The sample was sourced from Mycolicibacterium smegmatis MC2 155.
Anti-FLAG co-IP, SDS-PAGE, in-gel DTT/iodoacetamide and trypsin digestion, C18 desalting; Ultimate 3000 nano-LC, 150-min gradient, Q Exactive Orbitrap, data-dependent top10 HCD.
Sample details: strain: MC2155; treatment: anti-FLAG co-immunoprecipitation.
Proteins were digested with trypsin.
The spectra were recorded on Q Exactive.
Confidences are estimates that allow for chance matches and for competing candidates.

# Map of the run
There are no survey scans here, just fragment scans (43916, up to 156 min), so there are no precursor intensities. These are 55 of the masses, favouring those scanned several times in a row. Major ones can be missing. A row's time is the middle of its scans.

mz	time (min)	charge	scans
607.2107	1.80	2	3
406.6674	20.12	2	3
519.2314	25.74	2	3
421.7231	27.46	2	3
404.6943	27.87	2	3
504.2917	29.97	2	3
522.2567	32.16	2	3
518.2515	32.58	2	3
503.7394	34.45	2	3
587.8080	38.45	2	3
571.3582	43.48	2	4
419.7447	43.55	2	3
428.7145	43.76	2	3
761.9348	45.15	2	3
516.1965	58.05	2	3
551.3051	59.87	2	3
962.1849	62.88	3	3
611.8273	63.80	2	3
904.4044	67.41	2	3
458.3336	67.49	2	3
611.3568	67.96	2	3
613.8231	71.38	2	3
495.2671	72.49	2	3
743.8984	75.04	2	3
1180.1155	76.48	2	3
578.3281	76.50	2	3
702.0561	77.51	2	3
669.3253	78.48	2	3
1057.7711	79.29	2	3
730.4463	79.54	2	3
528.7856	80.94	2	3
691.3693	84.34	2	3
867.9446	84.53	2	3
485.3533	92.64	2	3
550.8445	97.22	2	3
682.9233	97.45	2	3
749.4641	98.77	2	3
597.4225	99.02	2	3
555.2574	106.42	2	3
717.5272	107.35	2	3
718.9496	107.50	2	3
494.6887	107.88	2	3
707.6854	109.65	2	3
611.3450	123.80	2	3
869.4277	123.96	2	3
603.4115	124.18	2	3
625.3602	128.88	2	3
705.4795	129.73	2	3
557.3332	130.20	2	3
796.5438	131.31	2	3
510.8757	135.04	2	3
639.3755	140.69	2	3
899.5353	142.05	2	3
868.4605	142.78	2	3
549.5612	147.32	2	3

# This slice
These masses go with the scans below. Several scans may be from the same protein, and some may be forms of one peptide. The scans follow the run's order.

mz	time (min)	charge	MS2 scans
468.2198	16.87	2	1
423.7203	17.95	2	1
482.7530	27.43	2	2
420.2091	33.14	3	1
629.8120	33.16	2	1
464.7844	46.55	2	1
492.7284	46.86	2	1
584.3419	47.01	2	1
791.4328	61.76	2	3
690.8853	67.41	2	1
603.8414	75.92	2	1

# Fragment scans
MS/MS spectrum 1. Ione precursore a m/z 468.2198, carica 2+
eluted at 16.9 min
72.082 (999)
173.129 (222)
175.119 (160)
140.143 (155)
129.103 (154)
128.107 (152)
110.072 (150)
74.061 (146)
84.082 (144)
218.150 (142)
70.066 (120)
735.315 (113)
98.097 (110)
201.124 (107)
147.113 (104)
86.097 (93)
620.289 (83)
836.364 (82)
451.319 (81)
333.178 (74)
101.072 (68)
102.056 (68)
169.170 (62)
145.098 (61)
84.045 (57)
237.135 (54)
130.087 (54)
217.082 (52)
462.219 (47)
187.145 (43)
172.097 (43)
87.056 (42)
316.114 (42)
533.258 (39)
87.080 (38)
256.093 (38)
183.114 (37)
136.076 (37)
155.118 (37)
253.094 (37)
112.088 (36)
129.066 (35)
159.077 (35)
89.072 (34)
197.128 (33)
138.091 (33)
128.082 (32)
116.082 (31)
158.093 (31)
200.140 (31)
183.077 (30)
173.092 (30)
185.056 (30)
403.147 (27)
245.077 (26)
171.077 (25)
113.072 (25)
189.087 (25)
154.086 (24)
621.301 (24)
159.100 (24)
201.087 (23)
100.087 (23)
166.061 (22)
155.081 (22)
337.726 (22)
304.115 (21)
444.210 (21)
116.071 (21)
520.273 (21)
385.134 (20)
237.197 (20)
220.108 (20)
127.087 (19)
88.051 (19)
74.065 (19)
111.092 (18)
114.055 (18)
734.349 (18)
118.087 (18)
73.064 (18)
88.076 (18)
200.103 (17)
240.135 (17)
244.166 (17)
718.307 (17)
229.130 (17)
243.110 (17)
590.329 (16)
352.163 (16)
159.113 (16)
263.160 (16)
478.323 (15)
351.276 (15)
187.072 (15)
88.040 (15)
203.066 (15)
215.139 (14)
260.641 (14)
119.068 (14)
Peaks accounted for: y1 +K at 147.113 | y2 +A at 218.150 | y3 +D at 333.178 | y4 +E at 462.219 | y5 +A at 533.258 | y6 +S at 620.289 | y7 +D at 735.315 | y8 +T at 836.364 | b2 +VT at 201.124 | y1-H2O at 129.103 | y1-NH3 at 130.087 | y2-H2O at 200.140 | y4-H2O at 444.210 | b2-H2O at 183.114 | a2 at 173.129 | internal-TDS at 304.115 | internal-AED at 316.114 | internal-DSAE at 403.147 | imm. V at 72.082 | imm. T at 74.061 | imm. E-H2O at 84.045 | imm. K-NH3 at 84.082 | imm. D at 88.040 | imm. E at 102.056
Possible sequences:
* VTDSAEDAK [0.99]
Protein: Succinate--CoA ligase [ADP-forming] subunit beta (sucC, A0R3M4)

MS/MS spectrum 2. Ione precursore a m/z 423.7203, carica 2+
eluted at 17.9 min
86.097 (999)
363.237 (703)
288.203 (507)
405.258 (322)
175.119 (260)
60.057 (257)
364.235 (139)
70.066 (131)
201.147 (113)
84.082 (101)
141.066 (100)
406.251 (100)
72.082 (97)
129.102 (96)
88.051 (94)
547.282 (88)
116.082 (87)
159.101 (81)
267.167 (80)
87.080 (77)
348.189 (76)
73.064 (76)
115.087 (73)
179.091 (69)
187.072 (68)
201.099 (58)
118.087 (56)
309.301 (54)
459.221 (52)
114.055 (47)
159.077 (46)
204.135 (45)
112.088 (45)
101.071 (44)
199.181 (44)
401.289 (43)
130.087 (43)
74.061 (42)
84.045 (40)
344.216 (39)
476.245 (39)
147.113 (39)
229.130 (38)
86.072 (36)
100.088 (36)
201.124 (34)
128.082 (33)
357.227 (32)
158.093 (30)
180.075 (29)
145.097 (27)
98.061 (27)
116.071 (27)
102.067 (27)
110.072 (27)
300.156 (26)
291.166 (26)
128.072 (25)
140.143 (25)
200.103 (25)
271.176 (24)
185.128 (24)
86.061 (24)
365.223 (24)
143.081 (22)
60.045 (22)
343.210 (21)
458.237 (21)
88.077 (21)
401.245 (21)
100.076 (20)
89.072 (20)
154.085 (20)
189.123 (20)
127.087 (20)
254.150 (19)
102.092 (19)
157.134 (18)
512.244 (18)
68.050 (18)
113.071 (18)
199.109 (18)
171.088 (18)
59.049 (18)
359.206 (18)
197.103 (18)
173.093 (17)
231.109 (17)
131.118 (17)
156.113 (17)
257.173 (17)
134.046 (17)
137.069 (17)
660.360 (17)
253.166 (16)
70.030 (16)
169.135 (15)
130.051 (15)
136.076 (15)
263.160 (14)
Peaks accounted for: y1 +K at 147.113 | y2 +G at 204.135 | y3 +S at 291.166 | y4 +G at 348.189 | y5 +Q at 476.245 | y6 +A at 547.282 | y7 +L at 660.360 | b2 +AD at 187.072 | b3 +L at 300.156 | y1-H2O at 129.102 | y1-NH3 at 130.087 | y5-H2O at 458.237 | y5-NH3 at 459.221 | a2 at 159.077 | imm. S at 60.045 | imm. Q-NH3 at 84.045 | imm. K-NH3 at 84.082 | imm. L/I at 86.097 | imm. Q at 101.071
Possible sequences:
* ADLAQGSGK [0.99]
Protein: Alanine--tRNA ligase (alaS, A0QWQ4)

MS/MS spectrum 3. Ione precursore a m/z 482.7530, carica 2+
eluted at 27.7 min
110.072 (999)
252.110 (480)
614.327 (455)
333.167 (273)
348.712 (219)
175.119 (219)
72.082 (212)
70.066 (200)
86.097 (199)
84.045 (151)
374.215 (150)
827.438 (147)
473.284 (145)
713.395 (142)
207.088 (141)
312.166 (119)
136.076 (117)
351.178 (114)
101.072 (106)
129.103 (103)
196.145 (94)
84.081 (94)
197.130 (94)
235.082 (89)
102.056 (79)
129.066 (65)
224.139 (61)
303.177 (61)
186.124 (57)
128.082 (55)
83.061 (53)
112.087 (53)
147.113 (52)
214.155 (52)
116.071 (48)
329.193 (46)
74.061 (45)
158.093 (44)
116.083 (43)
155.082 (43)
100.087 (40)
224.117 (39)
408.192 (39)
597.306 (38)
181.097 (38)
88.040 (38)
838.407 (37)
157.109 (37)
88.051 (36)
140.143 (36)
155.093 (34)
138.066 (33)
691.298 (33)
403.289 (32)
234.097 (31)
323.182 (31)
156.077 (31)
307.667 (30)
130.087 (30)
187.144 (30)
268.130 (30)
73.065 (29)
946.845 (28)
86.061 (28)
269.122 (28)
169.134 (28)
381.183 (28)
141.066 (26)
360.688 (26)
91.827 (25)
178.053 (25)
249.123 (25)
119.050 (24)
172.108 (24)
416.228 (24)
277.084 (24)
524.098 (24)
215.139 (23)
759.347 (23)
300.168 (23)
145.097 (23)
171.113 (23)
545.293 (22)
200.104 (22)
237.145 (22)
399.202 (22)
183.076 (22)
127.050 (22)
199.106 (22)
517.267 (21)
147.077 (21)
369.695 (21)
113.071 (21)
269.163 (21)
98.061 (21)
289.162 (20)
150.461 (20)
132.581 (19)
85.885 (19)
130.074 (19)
Peaks accounted for: y1 +R at 175.119 | y3 +PG at 329.193 | y4 +S at 416.228 | y6 +PT at 614.327 | y6^2+ at 307.667 | y7 +V at 713.395 | y8 +N at 827.438 | b2 +HN at 252.110 | b3 +V at 351.178 | y1-H2O at 157.109 | y1-NH3 at 158.093 | y3-NH3 at 312.166 | y4-NH3 at 399.202 | y4-NH3^2+ at 200.104 | b2-H2O at 234.097 | b2-NH3 at 235.082 | b3-H2O at 333.167 | a2 at 224.117 | a3 at 323.182 | internal-PG at 155.082 | internal-VP-CO at 169.134 | internal-PT-CO at 171.113 | internal-PT-H2O at 181.097 | internal-VP at 197.130 | internal-PT at 199.106 | imm. P at 70.066 | imm. V at 72.082 | imm. T at 74.061 | imm. H at 110.072 | imm. R-NH3 at 112.087
Possible sequences:
* HNVPTSPGR [0.99]
Protein: Succinate--CoA ligase [ADP-forming] subunit beta (sucC, A0R3M4)

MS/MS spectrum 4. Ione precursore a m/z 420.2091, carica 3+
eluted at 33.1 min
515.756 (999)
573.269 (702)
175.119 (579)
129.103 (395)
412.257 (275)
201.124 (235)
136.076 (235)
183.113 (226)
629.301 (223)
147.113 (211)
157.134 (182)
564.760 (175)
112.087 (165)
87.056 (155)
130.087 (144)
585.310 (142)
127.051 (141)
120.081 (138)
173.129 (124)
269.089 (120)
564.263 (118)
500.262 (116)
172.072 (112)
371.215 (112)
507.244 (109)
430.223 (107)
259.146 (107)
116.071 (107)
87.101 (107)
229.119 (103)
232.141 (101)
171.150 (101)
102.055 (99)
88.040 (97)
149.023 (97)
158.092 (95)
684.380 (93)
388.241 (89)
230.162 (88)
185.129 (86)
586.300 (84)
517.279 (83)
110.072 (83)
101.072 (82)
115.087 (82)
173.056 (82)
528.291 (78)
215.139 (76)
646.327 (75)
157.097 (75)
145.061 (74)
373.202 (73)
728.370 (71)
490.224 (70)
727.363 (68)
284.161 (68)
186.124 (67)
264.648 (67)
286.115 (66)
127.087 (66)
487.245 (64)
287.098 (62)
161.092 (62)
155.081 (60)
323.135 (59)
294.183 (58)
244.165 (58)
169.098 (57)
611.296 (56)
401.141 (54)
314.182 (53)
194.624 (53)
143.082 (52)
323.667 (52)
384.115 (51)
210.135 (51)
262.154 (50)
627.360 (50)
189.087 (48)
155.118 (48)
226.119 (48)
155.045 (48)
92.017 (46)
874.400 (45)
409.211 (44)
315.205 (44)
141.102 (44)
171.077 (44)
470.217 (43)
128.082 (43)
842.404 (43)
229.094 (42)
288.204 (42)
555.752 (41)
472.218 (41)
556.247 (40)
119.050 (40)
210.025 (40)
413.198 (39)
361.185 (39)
Peaks accounted for: y1 +R at 175.119 | y3 +GR at 388.241 | y3^2+ at 194.624 | y4 +E at 517.279 | y4^2+ at 259.146 | y5 +E at 646.327 | y5^2+ at 323.667 | y6^2+ +V at 373.202 | y7^2+ +N at 430.223 | y8^2+ +N at 487.245 | y9^2+ +G at 515.756 | y10^2+ +D at 573.269 | b2 +LD at 229.119 | y1-NH3 at 158.092 | y3-NH3 at 371.215 | y4-NH3 at 500.262 | y5-NH3 at 629.301 | y6-NH3 at 728.370 | y7-NH3 at 842.404 | y9-NH3^2+ at 507.244 | y10-H2O^2+ at 564.263 | y10-NH3^2+ at 564.760 | a2 at 201.124 | internal-GNN at 286.115 | internal-DGN at 287.098 | internal-DGNN at 401.141 | internal-EEGR at 472.218 | imm. N at 87.056 | imm. D at 88.040 | imm. E at 102.055 | imm. R-NH3 at 112.087
Possible sequences:
* LDGNNVEEGRR [0.99]
Protein: Succinate--CoA ligase [ADP-forming] subunit beta (sucC, A0R3M4)

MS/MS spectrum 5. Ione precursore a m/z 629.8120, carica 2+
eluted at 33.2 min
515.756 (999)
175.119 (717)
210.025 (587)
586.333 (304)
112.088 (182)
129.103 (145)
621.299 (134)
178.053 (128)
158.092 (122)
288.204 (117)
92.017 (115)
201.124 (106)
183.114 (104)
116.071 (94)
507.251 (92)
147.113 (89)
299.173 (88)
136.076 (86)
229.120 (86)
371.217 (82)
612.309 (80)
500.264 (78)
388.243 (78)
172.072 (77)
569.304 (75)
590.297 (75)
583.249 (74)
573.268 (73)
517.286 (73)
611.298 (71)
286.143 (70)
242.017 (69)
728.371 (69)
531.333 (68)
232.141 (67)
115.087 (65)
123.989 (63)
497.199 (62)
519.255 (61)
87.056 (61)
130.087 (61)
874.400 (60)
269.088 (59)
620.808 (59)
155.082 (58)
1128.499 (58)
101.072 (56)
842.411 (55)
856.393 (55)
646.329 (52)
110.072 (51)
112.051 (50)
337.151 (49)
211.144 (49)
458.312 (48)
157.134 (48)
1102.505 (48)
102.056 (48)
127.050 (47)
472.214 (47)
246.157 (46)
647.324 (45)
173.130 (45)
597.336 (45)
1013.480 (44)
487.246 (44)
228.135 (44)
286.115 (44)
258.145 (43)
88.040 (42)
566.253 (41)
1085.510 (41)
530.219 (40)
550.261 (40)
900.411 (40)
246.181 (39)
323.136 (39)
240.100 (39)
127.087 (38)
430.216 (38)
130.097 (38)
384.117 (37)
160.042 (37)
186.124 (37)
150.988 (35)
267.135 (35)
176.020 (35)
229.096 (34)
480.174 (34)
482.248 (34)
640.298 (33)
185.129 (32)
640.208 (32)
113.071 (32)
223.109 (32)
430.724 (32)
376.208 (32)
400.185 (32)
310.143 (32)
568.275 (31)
The same neutral mass as scan 4, at another charge and at about the same time. Recurring here: that scan's b2, y1, y3, y4, y5, y8^2+, y9^2+ and y10^2+.
Peaks accounted for: y1 +R at 175.119 | y3 +GR at 388.243 | y4 +E at 517.286 | y5 +E at 646.329 | y8^2+ +NNV at 487.246 | y9^2+ +G at 515.756 | y10^2+ +D at 573.268 | b2 +LD at 229.120 | b3 +G at 286.143 | b4 +N at 400.185 | y1-NH3 at 158.092 | y3-NH3 at 371.217 | y4-NH3 at 500.264 | y6-NH3 at 728.371 | y7-NH3 at 842.411 | y9-NH3 at 1013.480 | y10-NH3 at 1128.499 | b5-NH3 at 497.199 | a2 at 201.124 | a3 at 258.145 | precursor-H2O^2+ at 620.808 | precursor-NH3^2+ at 621.299 | internal-GNN at 286.115 | internal-EEGR at 472.214 | imm. N at 87.056 | imm. D at 88.040 | imm. E at 102.056 | imm. R-NH3 at 112.088
Possible sequences:
* LDGNNVEEGRR [0.99]
Protein: Succinate--CoA ligase [ADP-forming] subunit beta (sucC, A0R3M4)

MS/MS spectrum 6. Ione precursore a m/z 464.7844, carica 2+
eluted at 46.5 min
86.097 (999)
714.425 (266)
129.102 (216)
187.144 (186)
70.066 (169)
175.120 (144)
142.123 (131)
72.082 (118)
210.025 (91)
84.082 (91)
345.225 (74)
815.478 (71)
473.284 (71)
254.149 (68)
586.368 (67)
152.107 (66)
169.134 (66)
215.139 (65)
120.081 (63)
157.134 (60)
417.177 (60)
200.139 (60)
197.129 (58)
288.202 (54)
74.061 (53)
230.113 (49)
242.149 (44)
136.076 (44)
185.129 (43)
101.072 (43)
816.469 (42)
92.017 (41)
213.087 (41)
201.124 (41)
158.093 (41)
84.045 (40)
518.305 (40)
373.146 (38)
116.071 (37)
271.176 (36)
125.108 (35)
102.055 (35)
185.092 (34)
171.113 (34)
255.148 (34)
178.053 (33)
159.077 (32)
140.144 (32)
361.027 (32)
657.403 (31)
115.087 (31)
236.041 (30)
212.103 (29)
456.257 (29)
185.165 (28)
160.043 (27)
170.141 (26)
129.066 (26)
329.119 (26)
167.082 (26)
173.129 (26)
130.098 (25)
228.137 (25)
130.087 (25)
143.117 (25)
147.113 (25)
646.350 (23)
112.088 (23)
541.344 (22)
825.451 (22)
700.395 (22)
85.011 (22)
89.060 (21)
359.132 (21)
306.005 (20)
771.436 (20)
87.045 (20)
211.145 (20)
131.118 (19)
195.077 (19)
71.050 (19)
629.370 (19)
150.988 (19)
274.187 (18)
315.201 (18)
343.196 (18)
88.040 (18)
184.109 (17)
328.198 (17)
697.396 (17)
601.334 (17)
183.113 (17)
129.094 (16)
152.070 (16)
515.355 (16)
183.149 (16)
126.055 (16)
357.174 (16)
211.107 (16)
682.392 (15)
Peaks accounted for: y1 +R at 175.120 | y2 +L at 288.202 | y3 +G at 345.225 | y4 +Q at 473.284 | y5 +L at 586.368 | y6 +A at 657.403 | y7 +G at 714.425 | y8 +T at 815.478 | b2 +LT at 215.139 | b4 +GA at 343.196 | y1-NH3 at 158.093 | y2-NH3 at 271.176 | y3-NH3 at 328.198 | y4-NH3 at 456.257 | y7-NH3 at 697.396 | b2-H2O at 197.129 | b3-H2O at 254.149 | a2 at 187.144 | a4 at 315.201 | internal-GA at 129.066 | internal-GL-CO at 143.117 | internal-AL-CO at 157.134 | internal-TG at 159.077 | internal-GL at 171.113 | internal-AL at 185.129 | internal-TGA-H2O at 212.103 | internal-TGA at 230.113 | internal-LQ at 242.149 | imm. T at 74.061 | imm. Q-NH3 at 84.045 | imm. L/I at 86.097 | imm. Q at 101.072 | imm. R-NH3 at 112.088
Possible sequences:
* LTGALQGLR [0.99]
Protein: Signal recognition particle protein (ffh, A0QV32)

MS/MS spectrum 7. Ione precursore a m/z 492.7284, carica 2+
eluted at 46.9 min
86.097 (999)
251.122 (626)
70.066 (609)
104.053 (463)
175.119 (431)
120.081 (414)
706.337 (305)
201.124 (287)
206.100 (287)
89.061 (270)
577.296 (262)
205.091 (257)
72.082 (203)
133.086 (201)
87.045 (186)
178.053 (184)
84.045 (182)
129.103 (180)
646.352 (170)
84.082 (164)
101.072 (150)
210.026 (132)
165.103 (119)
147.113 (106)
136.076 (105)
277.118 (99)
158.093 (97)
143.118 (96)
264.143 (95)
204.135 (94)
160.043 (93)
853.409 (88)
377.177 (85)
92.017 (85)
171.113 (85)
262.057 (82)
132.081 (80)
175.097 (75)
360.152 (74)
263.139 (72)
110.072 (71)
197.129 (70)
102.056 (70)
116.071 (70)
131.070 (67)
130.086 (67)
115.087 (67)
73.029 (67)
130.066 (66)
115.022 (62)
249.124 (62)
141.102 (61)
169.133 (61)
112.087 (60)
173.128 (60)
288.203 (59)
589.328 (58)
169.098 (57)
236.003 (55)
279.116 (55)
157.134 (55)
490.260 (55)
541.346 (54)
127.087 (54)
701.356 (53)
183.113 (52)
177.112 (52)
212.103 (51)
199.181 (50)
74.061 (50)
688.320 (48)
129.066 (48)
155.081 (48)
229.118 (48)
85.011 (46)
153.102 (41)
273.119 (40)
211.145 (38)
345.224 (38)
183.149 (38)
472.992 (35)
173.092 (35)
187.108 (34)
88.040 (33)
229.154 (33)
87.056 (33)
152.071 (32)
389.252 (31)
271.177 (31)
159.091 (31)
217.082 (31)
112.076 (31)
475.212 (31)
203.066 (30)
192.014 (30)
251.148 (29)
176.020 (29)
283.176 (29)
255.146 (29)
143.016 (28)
Peaks accounted for: y1 +R at 175.119 | y3 +SD at 377.177 | y4 +L at 490.260 | y5 +S at 577.296 | y6 +E at 706.337 | y7 +F at 853.409 | b2 +MF at 279.116 | y1-NH3 at 158.093 | y2-NH3 at 273.119 | y3-NH3 at 360.152 | y6-H2O at 688.320 | a2 at 251.122 | imm. E-H2O at 84.045 | imm. L/I at 86.097 | imm. D at 88.040 | imm. E at 102.056 | imm. M at 104.053 | imm. R-NH3 at 112.087 | imm. F at 120.081
Possible sequences:
* MFESLSDR [0.99]
Protein: Signal recognition particle protein (ffh, A0QV32)

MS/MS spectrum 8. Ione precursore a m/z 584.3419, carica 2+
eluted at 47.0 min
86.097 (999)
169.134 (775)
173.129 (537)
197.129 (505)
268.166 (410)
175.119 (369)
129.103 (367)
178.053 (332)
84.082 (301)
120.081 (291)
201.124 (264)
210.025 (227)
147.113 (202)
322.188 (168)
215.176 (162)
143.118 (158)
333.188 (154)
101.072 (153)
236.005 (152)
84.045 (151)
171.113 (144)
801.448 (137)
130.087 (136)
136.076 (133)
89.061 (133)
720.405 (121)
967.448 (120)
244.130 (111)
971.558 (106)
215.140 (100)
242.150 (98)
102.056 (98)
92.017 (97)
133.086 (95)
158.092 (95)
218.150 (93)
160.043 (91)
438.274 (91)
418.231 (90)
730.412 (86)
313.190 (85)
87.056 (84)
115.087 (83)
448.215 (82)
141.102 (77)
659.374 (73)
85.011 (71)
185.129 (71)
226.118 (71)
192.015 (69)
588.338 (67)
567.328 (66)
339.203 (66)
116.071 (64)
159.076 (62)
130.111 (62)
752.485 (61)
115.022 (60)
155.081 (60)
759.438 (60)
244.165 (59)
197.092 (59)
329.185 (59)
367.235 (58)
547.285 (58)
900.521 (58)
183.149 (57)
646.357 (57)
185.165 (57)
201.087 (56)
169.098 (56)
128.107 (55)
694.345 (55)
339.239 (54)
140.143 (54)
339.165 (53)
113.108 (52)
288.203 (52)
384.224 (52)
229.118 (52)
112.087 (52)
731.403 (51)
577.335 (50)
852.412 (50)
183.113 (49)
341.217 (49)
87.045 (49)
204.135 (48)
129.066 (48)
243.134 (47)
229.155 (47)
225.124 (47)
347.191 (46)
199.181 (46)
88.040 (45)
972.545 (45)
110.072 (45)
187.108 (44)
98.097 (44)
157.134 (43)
Peaks accounted for: y1 +K at 147.113 | y2 +A at 218.150 | y3 +E at 347.191 | y4 +A at 418.231 | y6 +GL at 588.338 | y7 +A at 659.374 | y8 +A at 730.412 | y9 +A at 801.448 | y10 +V at 900.521 | y11 +A at 971.558 | b2 +PV at 197.129 | b3 +A at 268.166 | b4 +V at 367.235 | b5 +A at 438.274 | y1-H2O at 129.103 | y1-NH3 at 130.087 | y2-NH3 at 201.124 | y3-H2O at 329.185 | a2 at 169.134 | a4 at 339.239 | internal-AVA at 242.150 | internal-AVAA at 313.190 | internal-VAVA at 341.217 | imm. E-H2O at 84.045 | imm. K-NH3 at 84.082 | imm. L/I at 86.097 | imm. E at 102.056
Possible sequences:
* PVAVAAAGLAEAK [0.99]
Protein: Signal recognition particle protein (ffh, A0QV32)

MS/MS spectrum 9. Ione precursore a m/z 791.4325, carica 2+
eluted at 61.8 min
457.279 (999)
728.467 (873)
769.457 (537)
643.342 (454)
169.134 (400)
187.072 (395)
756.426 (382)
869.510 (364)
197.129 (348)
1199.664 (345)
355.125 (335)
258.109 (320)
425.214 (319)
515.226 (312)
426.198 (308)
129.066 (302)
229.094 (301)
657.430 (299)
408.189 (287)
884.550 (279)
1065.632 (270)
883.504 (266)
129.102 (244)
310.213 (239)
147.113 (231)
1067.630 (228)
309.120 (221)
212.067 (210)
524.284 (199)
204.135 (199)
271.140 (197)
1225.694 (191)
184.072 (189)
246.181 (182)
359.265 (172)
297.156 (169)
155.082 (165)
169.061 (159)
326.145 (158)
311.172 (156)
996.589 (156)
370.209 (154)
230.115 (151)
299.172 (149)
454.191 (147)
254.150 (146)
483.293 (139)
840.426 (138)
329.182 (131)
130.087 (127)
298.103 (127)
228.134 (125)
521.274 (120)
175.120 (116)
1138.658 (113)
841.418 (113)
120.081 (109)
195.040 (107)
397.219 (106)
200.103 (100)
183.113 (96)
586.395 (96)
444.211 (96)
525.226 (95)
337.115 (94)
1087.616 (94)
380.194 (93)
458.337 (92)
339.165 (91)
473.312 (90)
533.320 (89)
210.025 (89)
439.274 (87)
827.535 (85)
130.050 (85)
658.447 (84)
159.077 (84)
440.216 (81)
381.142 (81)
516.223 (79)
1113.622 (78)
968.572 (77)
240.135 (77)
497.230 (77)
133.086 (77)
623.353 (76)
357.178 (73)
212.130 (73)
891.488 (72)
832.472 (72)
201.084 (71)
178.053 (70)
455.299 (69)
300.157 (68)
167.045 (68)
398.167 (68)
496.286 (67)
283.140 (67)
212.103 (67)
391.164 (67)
Peaks accounted for: y1 +K at 147.113 | y2 +V at 246.181 | y4 +QV at 473.312 | y7 +PAQ at 769.457 | y8 +N at 883.504 | y9 +L at 996.589 | y10 +A at 1067.630 | y11 +A at 1138.658 | y12 +S at 1225.694 | b2 +GA at 129.066 | b3 +E at 258.109 | b4 +V at 357.178 | b5 +S at 444.211 | y1-H2O at 129.102 | y1-NH3 at 130.087 | y4-H2O at 455.299 | b4-H2O at 339.165 | b5-H2O at 426.198 | b6-H2O at 497.230 | a3 at 230.115 | a4 at 329.182
Possible sequences:
* GAEVSAALNPAQQVVK [0.99]
Protein: Signal recognition particle protein (ffh, A0QV32)

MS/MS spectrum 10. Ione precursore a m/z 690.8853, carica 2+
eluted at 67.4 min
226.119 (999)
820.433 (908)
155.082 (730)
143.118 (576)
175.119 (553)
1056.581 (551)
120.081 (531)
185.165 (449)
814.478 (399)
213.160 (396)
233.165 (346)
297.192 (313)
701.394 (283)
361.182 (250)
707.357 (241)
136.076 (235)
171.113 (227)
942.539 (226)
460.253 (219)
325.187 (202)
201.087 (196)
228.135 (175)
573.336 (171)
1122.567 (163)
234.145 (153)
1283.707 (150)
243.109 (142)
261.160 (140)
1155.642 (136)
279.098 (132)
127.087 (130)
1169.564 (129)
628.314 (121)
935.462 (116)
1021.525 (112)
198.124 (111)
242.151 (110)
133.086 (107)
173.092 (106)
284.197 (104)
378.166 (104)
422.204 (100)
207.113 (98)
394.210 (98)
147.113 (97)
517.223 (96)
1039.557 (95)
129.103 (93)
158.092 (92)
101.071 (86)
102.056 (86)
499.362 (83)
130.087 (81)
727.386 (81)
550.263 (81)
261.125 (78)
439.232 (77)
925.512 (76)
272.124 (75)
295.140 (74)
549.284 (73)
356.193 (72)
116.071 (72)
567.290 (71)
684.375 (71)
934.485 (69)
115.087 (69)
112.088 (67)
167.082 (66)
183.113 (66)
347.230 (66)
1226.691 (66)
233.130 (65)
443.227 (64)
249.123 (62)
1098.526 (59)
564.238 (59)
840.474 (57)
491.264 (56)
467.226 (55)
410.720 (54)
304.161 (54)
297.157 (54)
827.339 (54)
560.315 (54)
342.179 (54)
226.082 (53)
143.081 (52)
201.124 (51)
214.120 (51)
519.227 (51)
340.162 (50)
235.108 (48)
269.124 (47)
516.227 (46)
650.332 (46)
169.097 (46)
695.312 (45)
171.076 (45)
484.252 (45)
Peaks accounted for: y1 +R at 175.119 | y2 +E at 304.161 | y3 +G at 361.182 | y4 +V at 460.253 | y5 +I at 573.336 | y6 +Q at 701.394 | y7 +L at 814.478 | y8 +Q at 942.539 | y9 +N at 1056.581 | y10 +V at 1155.642 | y11 +A at 1226.691 | y12 +G at 1283.707 | b2 +PG at 155.082 | b3 +A at 226.119 | b4 +V at 325.187 | b5 +N at 439.232 | b6 +Q at 567.290 | y1-NH3 at 158.092 | y4-NH3 at 443.227 | y6-NH3 at 684.375 | y8-NH3 at 925.512 | y9-NH3 at 1039.557 | b5-NH3 at 422.204 | b6-NH3 at 550.263 | a2 at 127.087 | a3 at 198.124 | a4 at 297.192 | internal-GAV at 228.135 | internal-VNQ at 342.179 | internal-NQL at 356.193 | internal-NQLQ at 484.252 | imm. Q at 101.071 | imm. E at 102.056 | imm. R-NH3 at 112.088
Possible sequences:
* PGAVNQLQIVGER [0.99]
Protein: Signal recognition particle protein (ffh, A0QV32)

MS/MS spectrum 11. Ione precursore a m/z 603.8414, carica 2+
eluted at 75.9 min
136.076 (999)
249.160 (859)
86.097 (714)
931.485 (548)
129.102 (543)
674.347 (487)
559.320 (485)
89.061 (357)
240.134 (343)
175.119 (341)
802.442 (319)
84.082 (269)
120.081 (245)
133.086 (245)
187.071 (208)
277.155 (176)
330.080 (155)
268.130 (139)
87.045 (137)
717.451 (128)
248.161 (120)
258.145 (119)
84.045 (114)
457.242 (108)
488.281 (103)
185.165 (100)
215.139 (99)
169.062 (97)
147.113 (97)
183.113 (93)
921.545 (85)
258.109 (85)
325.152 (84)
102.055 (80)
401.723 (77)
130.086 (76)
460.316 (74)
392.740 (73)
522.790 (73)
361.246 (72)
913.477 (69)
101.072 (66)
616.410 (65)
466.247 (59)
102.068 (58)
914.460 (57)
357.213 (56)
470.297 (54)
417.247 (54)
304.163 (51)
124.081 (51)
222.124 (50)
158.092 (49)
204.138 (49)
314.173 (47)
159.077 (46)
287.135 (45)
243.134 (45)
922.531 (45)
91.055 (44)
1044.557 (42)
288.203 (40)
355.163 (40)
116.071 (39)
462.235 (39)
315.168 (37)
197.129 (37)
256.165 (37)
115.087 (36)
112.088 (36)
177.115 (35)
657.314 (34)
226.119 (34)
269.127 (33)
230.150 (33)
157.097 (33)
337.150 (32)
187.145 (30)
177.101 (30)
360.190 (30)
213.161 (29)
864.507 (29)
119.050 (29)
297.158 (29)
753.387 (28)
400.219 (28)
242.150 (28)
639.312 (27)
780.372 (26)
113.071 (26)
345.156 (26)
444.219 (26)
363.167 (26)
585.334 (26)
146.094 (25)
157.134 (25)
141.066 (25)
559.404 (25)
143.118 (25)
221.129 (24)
Peaks accounted for: y1 +K at 147.113 | y2 +T at 248.161 | y3 +L at 361.246 | y4 +V at 460.316 | y6 +GV at 616.410 | y7 +T at 717.451 | y9 +GF at 921.545 | b2 +EG at 187.071 | y1-H2O at 129.102 | y1-NH3 at 130.086 | y2-H2O at 230.150 | b2-H2O at 169.062 | b3-H2O at 268.130 | b4-H2O at 325.152 | a1 at 102.055 | a2 at 159.077 | a3 at 258.145 | internal-GVV at 256.165 | internal-TGVV at 357.213 | internal-GFTG at 363.167 | imm. E-H2O at 84.045 | imm. K-NH3 at 84.082 | imm. L/I at 86.097 | imm. F at 120.081
Possible sequences:
* EGVGFTGVVLTK [0.99]
Protein: Signal recognition particle protein (ffh, A0QV32)
Probable second peptide in the scan: YIEKDAALER (2+), giving y1 at 175.119 | b2 at 277.155 | y2 at 304.163 | y3 at 417.247 | y4 at 488.281 | y5 at 559.320 | y6 at 674.347 | y7 at 802.442 | y8 at 931.485

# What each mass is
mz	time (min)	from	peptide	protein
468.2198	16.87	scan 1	VTDSAEDAK	sucC
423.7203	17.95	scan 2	ADLAQGSGK	alaS
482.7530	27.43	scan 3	HNVPTSPGR	sucC
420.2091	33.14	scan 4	LDGNNVEEGRR	sucC
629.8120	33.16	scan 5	LDGNNVEEGRR	sucC
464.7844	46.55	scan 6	LTGALQGLR	ffh
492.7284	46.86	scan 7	MFESLSDR	ffh
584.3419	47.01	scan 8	PVAVAAAGLAEAK	ffh
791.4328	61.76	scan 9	GAEVSAALNPAQQVVK	ffh
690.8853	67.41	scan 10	PGAVNQLQIVGER	ffh
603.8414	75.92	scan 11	EGVGFTGVVLTK	ffh

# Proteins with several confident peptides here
- Scans 1, 3, 4 and 5: 3 peptides of Succinate--CoA ligase [ADP-forming] subunit beta (sucC, A0R3M4). These scans cover residues 15-32 and 348-358 of its 387 residues.
- Scans 6, 7, 8, 9, 10 and 11: 6 peptides of Signal recognition particle protein (ffh, A0QV32). These scans cover residues 1-17, 61-76, 141-153, 180-192 and 250-261 of its 522 residues.